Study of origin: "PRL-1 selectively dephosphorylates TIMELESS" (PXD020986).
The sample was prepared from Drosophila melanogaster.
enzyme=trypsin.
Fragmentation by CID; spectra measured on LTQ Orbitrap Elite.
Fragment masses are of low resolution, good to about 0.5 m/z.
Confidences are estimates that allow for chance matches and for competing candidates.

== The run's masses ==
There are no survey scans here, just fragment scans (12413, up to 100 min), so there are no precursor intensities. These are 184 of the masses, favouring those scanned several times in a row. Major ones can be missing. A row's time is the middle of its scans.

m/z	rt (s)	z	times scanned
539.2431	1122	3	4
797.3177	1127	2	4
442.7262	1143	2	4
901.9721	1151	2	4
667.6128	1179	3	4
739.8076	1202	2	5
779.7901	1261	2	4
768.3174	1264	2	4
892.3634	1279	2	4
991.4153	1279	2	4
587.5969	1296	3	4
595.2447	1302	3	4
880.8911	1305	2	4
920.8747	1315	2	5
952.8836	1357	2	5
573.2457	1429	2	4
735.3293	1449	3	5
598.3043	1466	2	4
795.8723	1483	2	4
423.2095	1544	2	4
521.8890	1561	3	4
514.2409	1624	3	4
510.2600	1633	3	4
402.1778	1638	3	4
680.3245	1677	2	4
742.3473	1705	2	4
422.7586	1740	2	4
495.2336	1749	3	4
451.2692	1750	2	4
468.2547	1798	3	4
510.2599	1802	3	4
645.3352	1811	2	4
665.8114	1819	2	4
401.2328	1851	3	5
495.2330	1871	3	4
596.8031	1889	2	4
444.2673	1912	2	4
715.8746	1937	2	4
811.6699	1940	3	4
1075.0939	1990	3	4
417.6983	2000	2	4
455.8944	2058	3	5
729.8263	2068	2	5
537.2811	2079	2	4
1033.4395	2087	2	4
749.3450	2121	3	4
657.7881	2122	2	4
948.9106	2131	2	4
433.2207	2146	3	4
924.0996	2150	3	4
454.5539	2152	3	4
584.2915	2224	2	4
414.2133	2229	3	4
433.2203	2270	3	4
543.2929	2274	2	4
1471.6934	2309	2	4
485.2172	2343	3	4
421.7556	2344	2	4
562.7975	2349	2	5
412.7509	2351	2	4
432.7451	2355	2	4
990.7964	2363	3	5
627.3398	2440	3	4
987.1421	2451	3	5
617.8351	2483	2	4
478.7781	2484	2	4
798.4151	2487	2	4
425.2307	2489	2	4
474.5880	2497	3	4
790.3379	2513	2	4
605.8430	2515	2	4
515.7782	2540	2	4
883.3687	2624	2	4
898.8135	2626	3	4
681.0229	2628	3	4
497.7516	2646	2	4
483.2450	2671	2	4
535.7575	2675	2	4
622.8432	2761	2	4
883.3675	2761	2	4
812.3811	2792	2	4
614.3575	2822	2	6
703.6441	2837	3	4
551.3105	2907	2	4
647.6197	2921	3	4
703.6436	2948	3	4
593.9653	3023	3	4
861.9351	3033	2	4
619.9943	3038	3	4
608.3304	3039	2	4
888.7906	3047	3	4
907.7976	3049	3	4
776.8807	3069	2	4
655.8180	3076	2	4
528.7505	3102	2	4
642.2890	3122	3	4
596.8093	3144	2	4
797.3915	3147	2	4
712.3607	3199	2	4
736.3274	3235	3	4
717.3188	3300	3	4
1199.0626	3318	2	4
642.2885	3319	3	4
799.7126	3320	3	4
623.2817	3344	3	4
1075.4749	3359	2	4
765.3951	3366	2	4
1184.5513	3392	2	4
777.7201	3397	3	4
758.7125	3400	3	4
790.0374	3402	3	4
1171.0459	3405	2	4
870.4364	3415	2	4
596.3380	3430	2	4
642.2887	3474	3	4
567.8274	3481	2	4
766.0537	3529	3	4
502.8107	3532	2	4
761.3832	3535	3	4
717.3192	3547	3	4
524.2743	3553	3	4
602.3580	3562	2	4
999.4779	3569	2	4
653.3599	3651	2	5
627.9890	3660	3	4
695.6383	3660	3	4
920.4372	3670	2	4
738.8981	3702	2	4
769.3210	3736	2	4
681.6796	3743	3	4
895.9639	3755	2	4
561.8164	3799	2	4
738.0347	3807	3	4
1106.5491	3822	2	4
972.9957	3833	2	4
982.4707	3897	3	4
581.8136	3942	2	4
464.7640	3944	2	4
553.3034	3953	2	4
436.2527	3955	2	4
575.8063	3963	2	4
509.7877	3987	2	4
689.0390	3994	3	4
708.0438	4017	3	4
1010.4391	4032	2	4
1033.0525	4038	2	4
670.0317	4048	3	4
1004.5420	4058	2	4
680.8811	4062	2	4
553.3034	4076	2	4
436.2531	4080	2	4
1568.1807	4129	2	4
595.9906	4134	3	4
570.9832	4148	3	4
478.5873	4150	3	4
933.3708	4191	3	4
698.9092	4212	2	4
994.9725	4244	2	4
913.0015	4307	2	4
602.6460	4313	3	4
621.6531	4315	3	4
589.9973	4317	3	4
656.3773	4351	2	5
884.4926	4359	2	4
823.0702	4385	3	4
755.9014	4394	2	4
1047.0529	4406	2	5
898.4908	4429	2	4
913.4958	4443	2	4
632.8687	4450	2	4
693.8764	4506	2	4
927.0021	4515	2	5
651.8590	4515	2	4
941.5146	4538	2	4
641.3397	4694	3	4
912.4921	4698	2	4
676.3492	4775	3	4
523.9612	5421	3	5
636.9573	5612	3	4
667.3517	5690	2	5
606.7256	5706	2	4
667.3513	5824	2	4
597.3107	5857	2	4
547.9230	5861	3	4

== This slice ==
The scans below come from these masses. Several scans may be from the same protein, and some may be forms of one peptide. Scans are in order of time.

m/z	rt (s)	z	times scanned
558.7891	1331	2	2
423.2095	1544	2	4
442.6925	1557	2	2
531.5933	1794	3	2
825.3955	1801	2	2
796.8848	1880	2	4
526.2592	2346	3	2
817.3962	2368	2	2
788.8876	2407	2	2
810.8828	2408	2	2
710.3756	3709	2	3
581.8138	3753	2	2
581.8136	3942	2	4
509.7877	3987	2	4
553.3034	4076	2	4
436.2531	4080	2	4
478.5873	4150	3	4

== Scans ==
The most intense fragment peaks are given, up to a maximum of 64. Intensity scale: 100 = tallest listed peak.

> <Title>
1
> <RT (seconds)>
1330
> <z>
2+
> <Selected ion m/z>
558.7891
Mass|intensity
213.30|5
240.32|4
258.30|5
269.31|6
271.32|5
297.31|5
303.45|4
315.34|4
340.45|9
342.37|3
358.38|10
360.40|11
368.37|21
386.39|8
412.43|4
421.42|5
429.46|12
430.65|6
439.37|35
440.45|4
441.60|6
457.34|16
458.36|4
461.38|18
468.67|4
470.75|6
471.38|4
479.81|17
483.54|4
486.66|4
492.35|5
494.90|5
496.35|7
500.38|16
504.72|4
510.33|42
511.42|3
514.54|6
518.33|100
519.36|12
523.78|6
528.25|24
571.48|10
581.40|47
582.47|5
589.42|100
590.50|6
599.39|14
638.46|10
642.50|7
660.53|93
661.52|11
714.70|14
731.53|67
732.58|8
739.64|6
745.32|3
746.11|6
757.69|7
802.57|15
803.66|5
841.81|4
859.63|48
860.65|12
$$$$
Candidates, best first:
1. TGVGAAAAGTGQR: 99%
From: Period circadian protein (per, P07663)
Peak annotations: y2 at 303.45; y3 at 360.40; y4 at 461.38; y5 at 518.33; y6 at 589.42; y7 at 660.53; y8 at 731.53; y9 at 802.57; y10 at 859.63; y11++ at 479.81; b3 at 258.30; b4 at 315.34; b5 at 386.39; b6 at 457.34; b7 at 528.25; b8 at 599.39; y3-H2O at 342.37; y7-H2O at 642.50; b3-H2O at 240.32; b4-H2O at 297.31; b5-H2O at 368.37; b6-H2O at 439.37; b7-H2O at 510.33; b8-H2O at 581.40; b9-H2O at 638.46; a5 at 358.38; y5-H2O or a7 at 500.38; a8 or y6-H2O at 571.48; b6-H2O iso1 at 440.45; b6 iso1 at 458.36; b7-H2O iso1 at 511.42; y5 iso1 at 519.36; b8-H2O iso1 at 582.47; y6 iso1 at 590.50; y7 iso1 at 661.52; y8 iso1 at 732.58; y9 iso1 at 803.66; y10 iso1 at 860.65

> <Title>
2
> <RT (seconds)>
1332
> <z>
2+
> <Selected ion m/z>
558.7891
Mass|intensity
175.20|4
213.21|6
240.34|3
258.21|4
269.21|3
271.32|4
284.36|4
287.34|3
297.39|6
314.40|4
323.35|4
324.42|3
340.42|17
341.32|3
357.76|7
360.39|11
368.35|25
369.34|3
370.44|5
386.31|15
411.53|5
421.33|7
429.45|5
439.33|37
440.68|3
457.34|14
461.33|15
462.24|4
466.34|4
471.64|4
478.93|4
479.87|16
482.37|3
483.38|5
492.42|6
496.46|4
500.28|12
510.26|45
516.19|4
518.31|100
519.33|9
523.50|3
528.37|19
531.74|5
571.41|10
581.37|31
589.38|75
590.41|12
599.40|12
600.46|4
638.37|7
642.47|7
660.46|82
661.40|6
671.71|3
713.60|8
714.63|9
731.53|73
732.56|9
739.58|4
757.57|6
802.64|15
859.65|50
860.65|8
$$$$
The same precursor as scan 1 and at about the same time. Recurring here: that scan's y4, y5, y6, y7, y8, y9, y10 and y11++.
Candidates, best first:
1. TGVGAAAAGTGQR: 99%
From: Period circadian protein (per, P07663)
Peak annotations: y1 at 175.20; y3 at 360.39; y4 at 461.33; y5 at 518.31; y6 at 589.38; y7 at 660.46; y8 at 731.53; y9 at 802.64; y10 at 859.65; y11++ at 479.87; b3 at 258.21; b5 at 386.31; b6 at 457.34; b7 at 528.37; b8 at 599.40; b10 at 757.57; y7-H2O at 642.47; b5-H2O at 368.35; b6-H2O at 439.33; b8-H2O at 581.37; b9-H2O at 638.37; a4 at 287.34; y5-H2O or a7 at 500.28; y6-H2O or a8 at 571.41; b5-H2O iso1 at 369.34; y4 iso1 at 462.24; y5 iso1 at 519.33; y6 iso1 at 590.41; b8 iso1 at 600.46; y7 iso1 at 661.40; y8 iso1 at 732.56; y10 iso1 at 860.65

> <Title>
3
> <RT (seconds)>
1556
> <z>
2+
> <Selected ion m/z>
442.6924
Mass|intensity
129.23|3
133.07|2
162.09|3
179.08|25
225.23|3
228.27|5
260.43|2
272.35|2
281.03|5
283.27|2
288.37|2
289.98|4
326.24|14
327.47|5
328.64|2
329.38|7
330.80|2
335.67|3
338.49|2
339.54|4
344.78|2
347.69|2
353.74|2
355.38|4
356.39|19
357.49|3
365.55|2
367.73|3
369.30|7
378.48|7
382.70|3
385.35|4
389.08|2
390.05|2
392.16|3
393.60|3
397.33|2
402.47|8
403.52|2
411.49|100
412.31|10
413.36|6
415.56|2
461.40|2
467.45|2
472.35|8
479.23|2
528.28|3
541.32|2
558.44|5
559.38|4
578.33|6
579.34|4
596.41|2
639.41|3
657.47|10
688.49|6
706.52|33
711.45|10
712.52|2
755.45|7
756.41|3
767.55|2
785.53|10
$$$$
Candidates, best first:
1. VKEDSFC(+57.02): 99%
From: Period circadian protein (per, P07663)
Peak annotations: y1 at 179.08; y2 at 326.24; y4 at 528.28; y5 at 657.47; y6 at 785.53; b2 at 228.27; b4 at 472.35; b6 at 706.52; y5-H2O at 639.41; b6-H2O at 688.49; a3 at 329.38

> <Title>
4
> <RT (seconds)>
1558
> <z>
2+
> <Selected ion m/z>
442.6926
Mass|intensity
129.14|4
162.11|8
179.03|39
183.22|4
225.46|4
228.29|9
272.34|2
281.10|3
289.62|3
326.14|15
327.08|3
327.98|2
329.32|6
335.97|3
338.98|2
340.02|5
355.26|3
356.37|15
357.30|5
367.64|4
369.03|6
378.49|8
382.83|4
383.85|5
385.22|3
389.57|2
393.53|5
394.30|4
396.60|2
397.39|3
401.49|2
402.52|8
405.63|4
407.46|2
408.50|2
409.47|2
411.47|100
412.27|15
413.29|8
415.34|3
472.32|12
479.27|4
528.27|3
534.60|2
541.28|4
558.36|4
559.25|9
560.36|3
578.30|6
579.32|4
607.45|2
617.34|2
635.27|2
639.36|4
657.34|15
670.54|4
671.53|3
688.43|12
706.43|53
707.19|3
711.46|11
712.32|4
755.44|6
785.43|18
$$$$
Same precursor as scan 3 and at about the same time. Shared peaks include that scan's b2, b4, b6, y1, y2, y4, y5 and y6.
Candidates, best first:
1. VKEDSFC(+57.02): 99%
From: Period circadian protein (per, P07663)
Peak annotations: y1 at 179.03; y2 at 326.14; y4 at 528.27; y5 at 657.34; y6 at 785.43; b2 at 228.29; b3 at 357.30; b4 at 472.32; b5 at 559.25; b6 at 706.43; y5-H2O at 639.36; b5-H2O at 541.28; b6-H2O at 688.43; a3 at 329.32; b5 iso1 at 560.36

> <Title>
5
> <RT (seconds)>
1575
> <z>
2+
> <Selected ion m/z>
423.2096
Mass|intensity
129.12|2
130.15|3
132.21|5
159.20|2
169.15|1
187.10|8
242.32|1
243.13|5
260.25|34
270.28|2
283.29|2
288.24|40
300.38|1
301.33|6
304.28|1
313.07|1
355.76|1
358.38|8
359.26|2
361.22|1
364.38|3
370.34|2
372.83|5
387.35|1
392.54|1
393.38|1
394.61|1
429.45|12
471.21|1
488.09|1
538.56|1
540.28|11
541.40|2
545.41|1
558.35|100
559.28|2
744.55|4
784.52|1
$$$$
Candidates, best first:
1. TWEAGPGK: 99%
From: Period circadian protein (per, P07663)
Peak annotations: y3 at 301.33; y4 at 358.38; y5 at 429.45; y6 at 558.35; y7 at 744.55; y7++ at 372.83; b2 at 288.24; b5 at 545.41; y1-NH3 at 130.15; y3-H2O at 283.29; y6-H2O at 540.28; a2 at 260.25; y4 iso1 at 359.26; y6 iso1 at 559.28

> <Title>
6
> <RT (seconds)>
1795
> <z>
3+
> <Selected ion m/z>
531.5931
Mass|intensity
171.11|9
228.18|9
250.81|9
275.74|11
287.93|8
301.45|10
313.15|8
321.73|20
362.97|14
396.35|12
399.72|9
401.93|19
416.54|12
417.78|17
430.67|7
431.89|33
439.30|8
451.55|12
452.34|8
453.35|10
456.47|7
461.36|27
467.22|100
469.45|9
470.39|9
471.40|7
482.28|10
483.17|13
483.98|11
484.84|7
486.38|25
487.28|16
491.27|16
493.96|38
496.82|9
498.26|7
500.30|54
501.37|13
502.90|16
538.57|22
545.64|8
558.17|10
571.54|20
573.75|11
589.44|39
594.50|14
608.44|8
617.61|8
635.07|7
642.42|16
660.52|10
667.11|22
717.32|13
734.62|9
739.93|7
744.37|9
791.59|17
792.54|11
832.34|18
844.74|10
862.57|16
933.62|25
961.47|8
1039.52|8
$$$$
Compared with scan 1, the neutral mass is about 476.19 Da heavier. Shared peaks include scan 1's y4, y6 and y7. Moved by the same mass: scan 1's b3 to 734.62 (b7 here), b4 to 791.59 (b8 here), b5 to 862.57 (b9 here), b6 to 933.62 (b10 here).
Candidates, best first:
1. LESM(+15.99)TGVGAAAAGTGQR: 99%
From: Period circadian protein (per, P07663)
Peak annotations: y4 at 461.36; y6 at 589.44; y7 at 660.52; y9++ at 401.93; y10++ at 430.67; b7 at 734.62; b8 at 791.59; b8++ at 396.35; b9 at 862.57; b9++ at 431.89; b10 at 933.62; b10++ at 467.22; b11++ at 502.90; b12++ at 538.57; b14++ at 617.61; y7-H2O at 642.42; b11-H2O++ at 493.96; b14-H2O++ at 608.44; b8 iso1 at 792.54

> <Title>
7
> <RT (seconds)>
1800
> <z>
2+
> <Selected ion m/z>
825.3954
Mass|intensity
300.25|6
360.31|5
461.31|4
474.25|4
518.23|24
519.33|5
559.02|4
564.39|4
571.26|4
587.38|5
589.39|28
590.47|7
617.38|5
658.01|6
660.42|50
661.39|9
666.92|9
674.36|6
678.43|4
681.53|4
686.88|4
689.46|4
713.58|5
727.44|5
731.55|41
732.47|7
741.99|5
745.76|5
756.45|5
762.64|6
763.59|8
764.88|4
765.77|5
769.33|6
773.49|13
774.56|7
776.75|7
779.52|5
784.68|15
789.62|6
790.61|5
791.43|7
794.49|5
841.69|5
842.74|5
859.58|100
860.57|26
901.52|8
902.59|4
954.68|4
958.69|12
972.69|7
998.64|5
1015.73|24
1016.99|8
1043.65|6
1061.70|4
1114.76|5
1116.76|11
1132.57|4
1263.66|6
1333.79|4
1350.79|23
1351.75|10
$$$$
Compared with scan 6, the neutral mass is about 57.02 Da heavier. Shared peaks include that scan's y4, y6 and y7. Shifted by that mass: scan 6's b7 to 791.43.
Candidates, best first:
1. LE(+57.02)SM(+15.99)TGVGAAAAGTGQR: 65%
2. (+57.02)-LESM(+15.99)TGVGAAAAGTGQR: 5%
3. something else: 30%
Same sequence; the site is what is uncertain.
From: Period circadian protein (per, P07663), if the peptide is right
Peak annotations (top candidate): y3 at 360.31; y4 at 461.31; y5 at 518.23; y6 at 589.39; y7 at 660.42; y8 at 731.55; y10 at 859.58; y11 at 958.69; y12 at 1015.73; y13 at 1116.76; y13++ at 559.02; y14 at 1263.66; y15 at 1350.79; b2 at 300.25; b7 at 791.43; b11 at 1061.70; b12 at 1132.57; y8-H2O at 713.58; y12-NH3 at 998.64; y15-NH3 at 1333.79; y15-H2O++ at 666.92; b5-H2O at 617.38; b6-H2O at 674.36; b7-H2O at 773.49; b9-H2O at 901.52; b10-H2O at 972.69; b11-H2O at 1043.65; b12-H2O at 1114.76; a7 at 763.59; y5 iso1 at 519.33; y6 iso1 at 590.47; y7 iso1 at 661.39; y8 iso1 at 732.47; b7-H2O iso1 at 774.56; y10 iso1 at 860.57; b9-H2O iso1 at 902.59; y15 iso1 at 1351.75

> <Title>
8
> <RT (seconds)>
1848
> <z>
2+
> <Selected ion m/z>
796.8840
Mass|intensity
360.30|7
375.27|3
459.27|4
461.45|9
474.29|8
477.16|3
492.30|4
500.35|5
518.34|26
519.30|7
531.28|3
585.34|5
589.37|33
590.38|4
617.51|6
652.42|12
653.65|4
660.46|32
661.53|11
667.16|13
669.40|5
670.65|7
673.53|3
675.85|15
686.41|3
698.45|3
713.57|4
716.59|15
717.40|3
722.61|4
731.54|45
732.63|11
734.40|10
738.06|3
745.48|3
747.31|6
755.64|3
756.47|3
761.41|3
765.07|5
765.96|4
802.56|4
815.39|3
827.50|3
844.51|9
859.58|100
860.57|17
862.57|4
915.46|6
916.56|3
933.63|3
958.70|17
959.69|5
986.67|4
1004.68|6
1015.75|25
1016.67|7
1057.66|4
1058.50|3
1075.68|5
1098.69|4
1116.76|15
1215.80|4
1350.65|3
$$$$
The same neutral mass as scan 6, in a different charge state. Recurring here: that scan's b7, b9, b10, y4, y6 and y7.
Candidates, best first:
1. LESM(+15.99)TGVGAAAAGTGQR: 99%
From: Period circadian protein (per, P07663)
Peak annotations: y3 at 360.30; y4 at 461.45; y5 at 518.34; y6 at 589.37; y7 at 660.46; y8 at 731.54; y9 at 802.56; y10 at 859.58; y11 at 958.70; y12 at 1015.75; y13 at 1116.76; y15 at 1350.65; y15++ at 675.85; b7 at 734.40; b9 at 862.57; b10 at 933.63; b11 at 1004.68; b12 at 1075.68; y5-H2O at 500.35; y8-H2O at 713.57; y13-H2O at 1098.69; y15-H2O++ at 667.16; b4-H2O at 459.27; b6-H2O at 617.51; b7-H2O at 716.59; b9-H2O at 844.51; b10-H2O at 915.46; b11-H2O at 986.67; b12-H2O at 1057.66; b14-H2O at 1215.80; y5 iso1 at 519.30; y6 iso1 at 590.38; y7 iso1 at 661.53; b7-H2O iso1 at 717.40; y8 iso1 at 732.63; y10 iso1 at 860.57; b10-H2O iso1 at 916.56; y11 iso1 at 959.69; y12 iso1 at 1016.67; b12-H2O iso1 at 1058.50

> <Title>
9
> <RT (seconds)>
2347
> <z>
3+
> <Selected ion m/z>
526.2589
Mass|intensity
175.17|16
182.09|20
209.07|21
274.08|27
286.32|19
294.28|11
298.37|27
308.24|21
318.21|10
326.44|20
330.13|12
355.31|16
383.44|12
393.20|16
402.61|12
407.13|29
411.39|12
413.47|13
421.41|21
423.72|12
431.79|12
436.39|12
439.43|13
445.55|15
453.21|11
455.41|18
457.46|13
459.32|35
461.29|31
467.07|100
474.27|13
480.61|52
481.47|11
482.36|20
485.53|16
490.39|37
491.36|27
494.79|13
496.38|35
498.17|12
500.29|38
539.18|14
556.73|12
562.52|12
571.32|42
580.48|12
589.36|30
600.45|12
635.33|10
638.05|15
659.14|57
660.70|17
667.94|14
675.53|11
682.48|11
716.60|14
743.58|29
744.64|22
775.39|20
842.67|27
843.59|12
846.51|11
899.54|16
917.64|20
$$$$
Against scan 8, the neutral mass is about 16.00 Da lighter. Shared peaks include scan 8's y6. Moved by the same mass, divided by the ion's charge: scan 8's b9 to 846.51, y15++ to 667.94.
Candidates, best first:
1. LESMTGVGAAAAGTGQR: 99%
From: Period circadian protein (per, P07663)
Peak annotations: y1 at 175.17; y6 at 589.36; y15++ at 667.94; b3 at 330.13; b8 at 775.39; b9 at 846.51; b9++ at 423.72; b10++ at 459.32; b11++ at 494.79; b15++ at 638.05; y6-H2O at 571.32; b14-H2O++ at 600.45; y4 or b4 at 461.29

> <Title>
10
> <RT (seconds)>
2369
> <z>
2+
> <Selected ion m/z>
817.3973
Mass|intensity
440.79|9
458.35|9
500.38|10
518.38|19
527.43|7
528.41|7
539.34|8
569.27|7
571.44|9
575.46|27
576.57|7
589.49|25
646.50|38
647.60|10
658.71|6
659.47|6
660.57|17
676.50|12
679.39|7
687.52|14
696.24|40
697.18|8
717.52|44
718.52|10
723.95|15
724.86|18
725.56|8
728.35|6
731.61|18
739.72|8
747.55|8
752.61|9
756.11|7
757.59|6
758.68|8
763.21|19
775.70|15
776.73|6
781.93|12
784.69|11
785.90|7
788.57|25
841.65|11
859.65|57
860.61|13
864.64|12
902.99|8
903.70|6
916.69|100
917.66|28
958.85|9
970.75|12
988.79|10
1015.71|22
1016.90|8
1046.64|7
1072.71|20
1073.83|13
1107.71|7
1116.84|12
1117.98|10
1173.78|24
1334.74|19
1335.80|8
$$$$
Candidates, best first: not identified

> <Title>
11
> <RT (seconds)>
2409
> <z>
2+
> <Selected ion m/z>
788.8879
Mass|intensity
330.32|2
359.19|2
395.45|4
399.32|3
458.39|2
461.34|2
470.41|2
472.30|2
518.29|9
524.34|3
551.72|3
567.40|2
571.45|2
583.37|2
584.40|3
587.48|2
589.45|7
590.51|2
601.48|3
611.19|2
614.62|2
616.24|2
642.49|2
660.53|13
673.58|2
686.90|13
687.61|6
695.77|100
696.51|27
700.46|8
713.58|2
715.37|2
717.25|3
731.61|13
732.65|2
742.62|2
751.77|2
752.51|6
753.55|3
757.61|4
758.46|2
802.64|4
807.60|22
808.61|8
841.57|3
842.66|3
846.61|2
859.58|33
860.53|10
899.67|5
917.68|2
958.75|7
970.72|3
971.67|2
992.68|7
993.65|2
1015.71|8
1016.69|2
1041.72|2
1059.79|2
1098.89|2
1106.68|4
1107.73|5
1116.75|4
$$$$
Same neutral mass as scan 9, in a different charge state. Recurring here: that scan's b3, b9 and y6.
Candidates, best first:
1. LESMTGVGAAAAGTGQR: 99%
From: Period circadian protein (per, P07663)
Peak annotations: y5 at 518.29; y6 at 589.45; y7 at 660.53; y8 at 731.61; y9 at 802.64; y10 at 859.58; y11 at 958.75; y12 at 1015.71; b3 at 330.32; b9 at 846.61; y8-H2O at 713.58; y10-H2O at 841.57; b6-H2O at 601.48; b7-H2O at 700.46; b8-H2O at 757.61; b10-H2O at 899.67; b11-H2O at 970.72; b12-H2O at 1041.72; y6 iso1 at 590.51; y8 iso1 at 732.65; b8-H2O iso1 at 758.46; y10 iso1 at 860.53; b11-H2O iso1 at 971.67; y12 iso1 at 1016.69

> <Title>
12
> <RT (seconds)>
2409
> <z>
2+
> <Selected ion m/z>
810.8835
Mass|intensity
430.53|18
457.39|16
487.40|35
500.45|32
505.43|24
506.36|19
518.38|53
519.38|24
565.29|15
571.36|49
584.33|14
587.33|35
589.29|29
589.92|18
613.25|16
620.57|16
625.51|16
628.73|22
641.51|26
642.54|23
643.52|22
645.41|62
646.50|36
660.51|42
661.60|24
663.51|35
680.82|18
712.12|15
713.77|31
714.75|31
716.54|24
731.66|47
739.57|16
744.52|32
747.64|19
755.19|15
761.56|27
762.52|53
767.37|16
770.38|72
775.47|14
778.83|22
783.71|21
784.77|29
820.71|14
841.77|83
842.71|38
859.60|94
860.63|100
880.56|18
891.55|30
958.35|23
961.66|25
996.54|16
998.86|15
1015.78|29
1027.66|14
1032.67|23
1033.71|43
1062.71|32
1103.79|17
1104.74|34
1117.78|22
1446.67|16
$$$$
Relative to scan 6, the neutral mass is about 27.99 Da heavier. Shared peaks include scan 6's y6, y7 and y10++. Shifted by that mass: that scan's b7 to 762.52, b10 to 961.66.
Candidates, best first:
1. (+27.99)-LESM(+15.99)TGVGAAAAGTGQR: 65%
2. LES(+27.99)M(+15.99)TGVGAAAAGTGQR: 10%
3. LESM(+15.99)T(+27.99)GVGAAAAGTGQR: 10%
Same sequence; the site is what is uncertain.
From: Period circadian protein (per, P07663)
Peak annotations (top candidate): y5 at 518.38; y6 at 589.29; y7 at 660.51; y8 at 731.66; y10 at 859.60; y10++ at 430.53; y12 at 1015.78; b4 at 505.43; b6 at 663.51; b7 at 762.52; b10 at 961.66; b11 at 1032.67; b12 at 1103.79; b16 at 1446.67; b4-H2O at 487.40; b6-H2O at 645.41; b7-H2O at 744.52; y5 iso1 at 519.38; y7 iso1 at 661.60

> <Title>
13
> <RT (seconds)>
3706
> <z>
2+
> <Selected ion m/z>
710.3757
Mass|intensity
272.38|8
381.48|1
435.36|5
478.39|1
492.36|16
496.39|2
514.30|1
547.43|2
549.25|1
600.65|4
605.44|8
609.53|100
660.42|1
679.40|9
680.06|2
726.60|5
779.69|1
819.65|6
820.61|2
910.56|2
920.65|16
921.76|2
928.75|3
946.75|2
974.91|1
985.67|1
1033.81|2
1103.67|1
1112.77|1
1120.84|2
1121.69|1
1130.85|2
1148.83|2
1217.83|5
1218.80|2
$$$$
Candidates, best first:
1. TTPSITDVLGYPR: 99%
From: Period circadian protein (per, P07663)
Peak annotations: y3 at 435.36; y4 at 492.36; y5 at 605.44; y7 at 819.65; y8 at 920.65; y9 at 1033.81; y11++ at 609.53; b9 at 928.75; b10 at 985.67; b11 at 1148.83; y11-H2O++ at 600.65; y7 iso1 at 820.61; y8 iso1 at 921.76

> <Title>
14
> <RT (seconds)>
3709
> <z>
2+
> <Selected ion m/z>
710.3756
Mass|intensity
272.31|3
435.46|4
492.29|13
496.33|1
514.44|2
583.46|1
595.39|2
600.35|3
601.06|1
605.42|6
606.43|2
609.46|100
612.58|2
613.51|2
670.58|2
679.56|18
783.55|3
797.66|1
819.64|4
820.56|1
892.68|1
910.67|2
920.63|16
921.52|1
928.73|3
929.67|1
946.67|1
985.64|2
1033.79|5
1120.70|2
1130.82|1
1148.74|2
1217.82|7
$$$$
Same precursor as scan 13 and at about the same time. The peaks in common include scan 13's b11, y3, y4, y5, y7, y8, y9 and y11++.
Candidates, best first:
1. TTPSITDVLGYPR: 99%
From: Period circadian protein (per, P07663)
Peak annotations: y3 at 435.46; y4 at 492.29; y5 at 605.42; y7 at 819.64; y8 at 920.63; y9 at 1033.79; y11++ at 609.46; b9 at 928.73; b10 at 985.64; b11 at 1148.74; y5 iso1 at 606.43; y7 iso1 at 820.56; y8 iso1 at 921.52; b9 iso1 at 929.67

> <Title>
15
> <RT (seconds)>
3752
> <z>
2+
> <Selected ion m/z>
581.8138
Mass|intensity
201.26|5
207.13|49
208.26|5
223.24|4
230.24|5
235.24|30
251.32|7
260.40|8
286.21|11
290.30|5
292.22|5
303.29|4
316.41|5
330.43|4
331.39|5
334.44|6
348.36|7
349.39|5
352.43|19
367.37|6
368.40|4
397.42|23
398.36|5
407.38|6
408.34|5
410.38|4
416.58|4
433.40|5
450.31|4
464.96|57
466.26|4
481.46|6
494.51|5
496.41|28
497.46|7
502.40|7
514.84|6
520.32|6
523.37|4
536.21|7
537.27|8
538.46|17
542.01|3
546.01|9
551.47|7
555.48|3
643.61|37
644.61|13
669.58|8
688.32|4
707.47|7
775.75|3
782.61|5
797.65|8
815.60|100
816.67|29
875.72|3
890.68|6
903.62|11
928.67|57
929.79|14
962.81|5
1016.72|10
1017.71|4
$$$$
Candidates, best first:
1. SFID(+57.02)FVHLK: 90%
From: Period circadian protein (per, P07663)
Peak annotations: y2 at 260.40; y3 at 397.42; y4 at 496.41; y5 at 643.61; y6 at 815.60; y7 at 928.67; y7++ at 464.96; y8++ at 538.46; b2 at 235.24; b3 at 348.36; b4 at 520.32; b7 at 903.62; b8 at 1016.72; y6-H2O at 797.65; b3-H2O at 330.43; b4-H2O at 502.40; a2 at 207.13; y3 iso1 at 398.36; y4 iso1 at 497.46; y5 iso1 at 644.61; y6 iso1 at 816.67; y7 iso1 at 929.79; b8 iso1 at 1017.71

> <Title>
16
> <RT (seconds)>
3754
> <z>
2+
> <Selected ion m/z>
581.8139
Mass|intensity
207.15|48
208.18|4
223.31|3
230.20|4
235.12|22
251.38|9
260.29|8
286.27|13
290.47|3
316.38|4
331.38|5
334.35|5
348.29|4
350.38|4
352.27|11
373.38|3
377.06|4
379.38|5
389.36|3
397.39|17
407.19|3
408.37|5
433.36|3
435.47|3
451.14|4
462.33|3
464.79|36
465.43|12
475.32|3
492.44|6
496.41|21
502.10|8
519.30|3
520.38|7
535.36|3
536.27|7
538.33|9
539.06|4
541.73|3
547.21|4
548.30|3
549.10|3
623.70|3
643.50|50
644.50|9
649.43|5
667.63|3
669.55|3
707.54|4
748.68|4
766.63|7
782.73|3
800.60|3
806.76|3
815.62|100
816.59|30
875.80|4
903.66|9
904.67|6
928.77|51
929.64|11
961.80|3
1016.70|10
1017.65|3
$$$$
Same precursor as scan 15 and at about the same time. Recurring here: scan 15's y2, y3, y4, y5, y6, y7, y7++ and y8++.
Candidates, best first:
1. SFID(+57.02)FVHLK: 90%
From: Period circadian protein (per, P07663)
Peak annotations: y2 at 260.29; y3 at 397.39; y4 at 496.41; y5 at 643.50; y6 at 815.62; y6++ at 408.37; y7 at 928.77; y7++ at 464.79; y8++ at 538.33; b2 at 235.12; b3 at 348.29; b4 at 520.38; b6 at 766.63; b7 at 903.66; b8 at 1016.70; y3-H2O at 379.38; b5-H2O at 649.43; a2 at 207.15; y5 iso1 at 644.50; y6 iso1 at 816.59; b7 iso1 at 904.67; y7 iso1 at 929.64; b8 iso1 at 1017.65

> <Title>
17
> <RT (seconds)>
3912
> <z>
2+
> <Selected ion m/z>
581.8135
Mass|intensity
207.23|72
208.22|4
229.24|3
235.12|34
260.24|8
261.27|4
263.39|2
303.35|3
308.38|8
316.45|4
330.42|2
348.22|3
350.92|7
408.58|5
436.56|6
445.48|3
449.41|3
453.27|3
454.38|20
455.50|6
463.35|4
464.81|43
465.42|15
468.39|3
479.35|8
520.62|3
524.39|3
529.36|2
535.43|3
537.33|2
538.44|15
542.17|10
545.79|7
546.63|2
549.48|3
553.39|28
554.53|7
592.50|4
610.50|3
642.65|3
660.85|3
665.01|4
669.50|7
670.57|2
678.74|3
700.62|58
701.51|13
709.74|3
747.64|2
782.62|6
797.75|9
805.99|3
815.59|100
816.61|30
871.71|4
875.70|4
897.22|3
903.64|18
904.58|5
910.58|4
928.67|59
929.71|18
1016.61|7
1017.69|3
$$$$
The same precursor as scan 15, but 3 min later. A modification may sit on another residue here, which would move the fragments between the two sites. The peaks in common include scan 15's b3, b7, b8, y2, y6, y7, y7++ and y8++.
Candidates, best first:
1. SFIDFVH(+57.02)LK: 90%
From: Period circadian protein (per, P07663)
Peak annotations: y2 at 260.24; y3 at 454.38; y4 at 553.39; y5 at 700.62; y6 at 815.59; y7 at 928.67; y7++ at 464.81; y8++ at 538.44; b2 at 235.12; b3 at 348.22; b4 at 463.35; b5 at 610.50; b7 at 903.64; b8 at 1016.61; y7-H2O at 910.58; b5-H2O at 592.50; a2 at 207.23; y3 iso1 at 455.50; y4 iso1 at 554.53; y5 iso1 at 701.51; y6 iso1 at 816.61; b7 iso1 at 904.58; y7 iso1 at 929.71; b8 iso1 at 1017.69

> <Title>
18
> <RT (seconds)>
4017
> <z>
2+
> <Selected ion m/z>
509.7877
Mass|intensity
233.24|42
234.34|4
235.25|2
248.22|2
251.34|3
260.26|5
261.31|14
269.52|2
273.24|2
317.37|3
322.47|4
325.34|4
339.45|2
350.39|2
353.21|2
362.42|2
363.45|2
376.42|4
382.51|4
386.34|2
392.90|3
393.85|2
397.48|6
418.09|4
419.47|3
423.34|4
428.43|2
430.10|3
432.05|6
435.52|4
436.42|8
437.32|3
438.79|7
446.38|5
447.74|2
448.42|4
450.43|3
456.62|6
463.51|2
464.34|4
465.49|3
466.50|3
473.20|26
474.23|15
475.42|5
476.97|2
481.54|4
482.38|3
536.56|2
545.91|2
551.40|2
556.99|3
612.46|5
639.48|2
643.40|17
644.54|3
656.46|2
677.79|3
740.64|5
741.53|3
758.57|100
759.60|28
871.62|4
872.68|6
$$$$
Against scan 15, the neutral mass is about 144.05 Da lighter. The peaks in common include that scan's y2, y3 and y5. Moved by the same mass: scan 15's b4 to 376.42 (b3 here), b8 to 872.68 (b7 here).
Candidates, best first:
1. FIDFVHLK: 99%
From: Period circadian protein (per, P07663)
Peak annotations: y2 at 260.26; y3 at 397.48; y5 at 643.40; y6 at 758.57; y7 at 871.62; b2 at 261.31; b3 at 376.42; b7 at 872.68; y6-H2O at 740.64; a2 at 233.24; y5 iso1 at 644.54

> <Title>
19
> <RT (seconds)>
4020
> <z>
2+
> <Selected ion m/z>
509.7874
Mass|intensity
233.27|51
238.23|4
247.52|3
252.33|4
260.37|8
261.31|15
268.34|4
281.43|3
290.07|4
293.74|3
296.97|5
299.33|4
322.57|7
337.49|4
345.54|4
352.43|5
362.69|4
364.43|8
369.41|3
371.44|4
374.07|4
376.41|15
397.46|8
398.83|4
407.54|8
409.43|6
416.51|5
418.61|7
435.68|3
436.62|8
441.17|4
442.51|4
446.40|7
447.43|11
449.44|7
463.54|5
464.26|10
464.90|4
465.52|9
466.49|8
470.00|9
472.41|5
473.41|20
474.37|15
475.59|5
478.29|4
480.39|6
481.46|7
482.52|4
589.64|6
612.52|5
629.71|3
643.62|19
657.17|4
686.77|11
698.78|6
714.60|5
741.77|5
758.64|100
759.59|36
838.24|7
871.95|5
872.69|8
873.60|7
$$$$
Same precursor as scan 18 and at about the same time. Recurring here: that scan's b2, b3, b7, y2, y3, y5 and y6.
Candidates, best first:
1. FIDFVHLK: 98%
From: Period circadian protein (per, P07663)
Peak annotations: y2 at 260.37; y3 at 397.46; y5 at 643.62; y6 at 758.64; b2 at 261.31; b3 at 376.41; b7 at 872.69; a2 at 233.27

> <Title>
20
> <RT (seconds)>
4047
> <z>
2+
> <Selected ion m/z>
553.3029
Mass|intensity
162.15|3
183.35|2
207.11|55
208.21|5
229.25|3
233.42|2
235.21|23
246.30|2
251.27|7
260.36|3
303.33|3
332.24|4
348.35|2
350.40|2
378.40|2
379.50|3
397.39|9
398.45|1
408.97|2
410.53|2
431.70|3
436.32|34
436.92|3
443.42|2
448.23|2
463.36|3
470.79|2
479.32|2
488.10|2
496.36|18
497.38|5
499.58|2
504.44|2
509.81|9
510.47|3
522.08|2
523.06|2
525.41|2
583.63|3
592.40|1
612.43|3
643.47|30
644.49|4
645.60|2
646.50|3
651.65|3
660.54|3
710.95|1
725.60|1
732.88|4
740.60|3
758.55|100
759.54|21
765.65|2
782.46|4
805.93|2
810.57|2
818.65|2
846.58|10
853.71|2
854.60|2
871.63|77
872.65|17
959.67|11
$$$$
Compared with scan 17, the neutral mass is about 57.02 Da lighter. The peaks in common include scan 17's b2, b4 and y2. Moved by the same mass: that scan's b7 to 846.58, b8 to 959.67, y3 to 397.39, y4 to 496.36, y5 to 643.47.
Candidates, best first:
1. SFIDFVHLK: 99%
From: Period circadian protein (per, P07663)
Peak annotations: y2 at 260.36; y3 at 397.39; y4 at 496.36; y5 at 643.47; y6 at 758.55; y7 at 871.63; y7++ at 436.32; y8++ at 509.81; b2 at 235.21; b4 at 463.36; b7 at 846.58; b8 at 959.67; y6-H2O at 740.60; y7-H2O at 853.71; y7-NH3 at 854.60; a2 at 207.11; y3 iso1 at 398.45; y4 iso1 at 497.38; y5 iso1 at 644.49; y6 iso1 at 759.54; y7 iso1 at 872.65

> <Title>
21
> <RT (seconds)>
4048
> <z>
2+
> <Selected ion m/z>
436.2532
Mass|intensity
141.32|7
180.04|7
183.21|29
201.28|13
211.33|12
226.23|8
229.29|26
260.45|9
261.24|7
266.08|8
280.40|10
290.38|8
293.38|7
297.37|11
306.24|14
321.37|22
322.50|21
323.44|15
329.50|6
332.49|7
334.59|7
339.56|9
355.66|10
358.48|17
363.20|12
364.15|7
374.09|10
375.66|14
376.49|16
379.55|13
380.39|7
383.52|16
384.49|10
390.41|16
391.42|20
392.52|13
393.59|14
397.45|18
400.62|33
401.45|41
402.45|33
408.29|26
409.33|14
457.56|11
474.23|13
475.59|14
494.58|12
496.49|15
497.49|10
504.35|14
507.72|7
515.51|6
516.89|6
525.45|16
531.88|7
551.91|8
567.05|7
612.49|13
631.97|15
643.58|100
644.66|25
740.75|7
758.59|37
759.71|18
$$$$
Against scan 19, the neutral mass is about 147.07 Da lighter. The peaks in common include scan 19's y2, y3, y5 and y6. Shifted by that mass: scan 19's b3 to 229.29 (b2 here).
Candidates, best first:
1. IDFVHLK: 98%
From: Period circadian protein (per, P07663)
Peak annotations: y2 at 260.45; y3 at 397.45; y4 at 496.49; y5 at 643.58; y6 at 758.59; b2 at 229.29; b3 at 376.49; b5 at 612.49; b2-H2O at 211.33; a2 at 201.28; y5 iso1 at 644.66; y6 iso1 at 759.71

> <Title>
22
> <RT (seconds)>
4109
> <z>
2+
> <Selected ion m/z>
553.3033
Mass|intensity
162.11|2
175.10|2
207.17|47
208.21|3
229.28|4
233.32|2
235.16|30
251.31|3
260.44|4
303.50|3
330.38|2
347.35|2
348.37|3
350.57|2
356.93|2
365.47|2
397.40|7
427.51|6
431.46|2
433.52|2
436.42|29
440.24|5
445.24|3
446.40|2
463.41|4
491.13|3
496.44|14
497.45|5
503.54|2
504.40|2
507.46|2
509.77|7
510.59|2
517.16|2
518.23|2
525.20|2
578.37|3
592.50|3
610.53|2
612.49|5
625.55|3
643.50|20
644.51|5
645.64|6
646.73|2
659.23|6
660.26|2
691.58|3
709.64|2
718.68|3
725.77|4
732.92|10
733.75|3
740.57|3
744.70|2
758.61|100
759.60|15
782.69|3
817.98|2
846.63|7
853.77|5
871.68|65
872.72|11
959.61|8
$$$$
Same precursor as scan 20. Shared peaks include that scan's b8, y2, y3, y4, y5, y6, y7 and y7++.
Candidates, best first:
1. SFIDFVHLK: 99%
From: Period circadian protein (per, P07663)
Peak annotations: y2 at 260.44; y3 at 397.40; y4 at 496.44; y5 at 643.50; y6 at 758.61; y7 at 871.68; y7++ at 436.42; b2 at 235.16; b3 at 348.37; b4 at 463.41; b5 at 610.53; b6 at 709.64; b7 at 846.63; b8 at 959.61; y5-H2O at 625.55; y6-H2O at 740.57; b5-H2O at 592.50; b6-H2O at 691.58; a2 at 207.17; y4 iso1 at 497.45; y5 iso1 at 644.51; y6 iso1 at 759.60; y7 iso1 at 872.72

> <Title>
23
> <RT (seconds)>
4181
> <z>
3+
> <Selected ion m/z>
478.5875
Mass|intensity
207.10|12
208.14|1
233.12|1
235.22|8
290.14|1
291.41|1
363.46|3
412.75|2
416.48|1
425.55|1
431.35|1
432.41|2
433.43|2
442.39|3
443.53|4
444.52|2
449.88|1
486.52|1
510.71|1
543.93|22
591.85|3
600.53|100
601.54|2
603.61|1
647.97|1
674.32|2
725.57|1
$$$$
Against scan 16, the neutral mass is about 271.13 Da heavier. Recurring here: scan 16's b2. Shifted by that mass, divided by the ion's charge: that scan's y6++ to 543.93 (y8++ here), y7++ to 600.53 (y9++ here).
Candidates, best first:
1. SFIDFVH(+57.02)LKDR: 55%
2. SFIDFVHLK(+57.02)DR: 15%
3. something else: 30%
Same sequence; the site is what is uncertain.
From: Period circadian protein (per, P07663), if the peptide is right
Peak annotations (top candidate): y5++ at 363.46; y8++ at 543.93; y9++ at 600.53; b2 at 235.22; b7-H2O++ at 443.53; a2 at 207.10

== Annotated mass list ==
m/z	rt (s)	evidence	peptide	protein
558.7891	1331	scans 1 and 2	TGVGAAAAGTGQR	per
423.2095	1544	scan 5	TWEAGPGK	per
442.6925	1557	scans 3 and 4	VKEDSFC(+57.02)	per
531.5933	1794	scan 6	LESM(+15.99)TGVGAAAAGTGQR	per
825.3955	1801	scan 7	LE(+57.02)SM(+15.99)TGVGAAAAGTGQR (uncertain)	per, if the peptide is right
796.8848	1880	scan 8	LESM(+15.99)TGVGAAAAGTGQR	per
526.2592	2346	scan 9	LESMTGVGAAAAGTGQR	per
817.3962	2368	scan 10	unassigned	-
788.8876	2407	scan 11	LESMTGVGAAAAGTGQR	per
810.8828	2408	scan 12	(+27.99)-LESM(+15.99)TGVGAAAAGTGQR (site uncertain)	per
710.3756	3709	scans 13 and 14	TTPSITDVLGYPR	per
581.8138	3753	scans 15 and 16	SFID(+57.02)FVHLK	per
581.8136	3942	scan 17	SFIDFVH(+57.02)LK	per
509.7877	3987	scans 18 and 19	FIDFVHLK	per
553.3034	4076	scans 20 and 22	SFIDFVHLK	per
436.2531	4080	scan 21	IDFVHLK	per
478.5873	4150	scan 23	SFIDFVH(+57.02)LKDR (uncertain)	per, if the peptide is right

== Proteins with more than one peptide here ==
- Scans 1, 2, 3, 4, 5, 6, 8, 9, 11, 12, 13, 14, 15, 16, 17, 18, 19, 20, 21 and 22: 8 peptides of Period circadian protein (per, P07663). These scans cover residues 207-231, 235-241, 254-266 and 273-281 of its 1224 residues. Scans 7 and 23 may belong here too.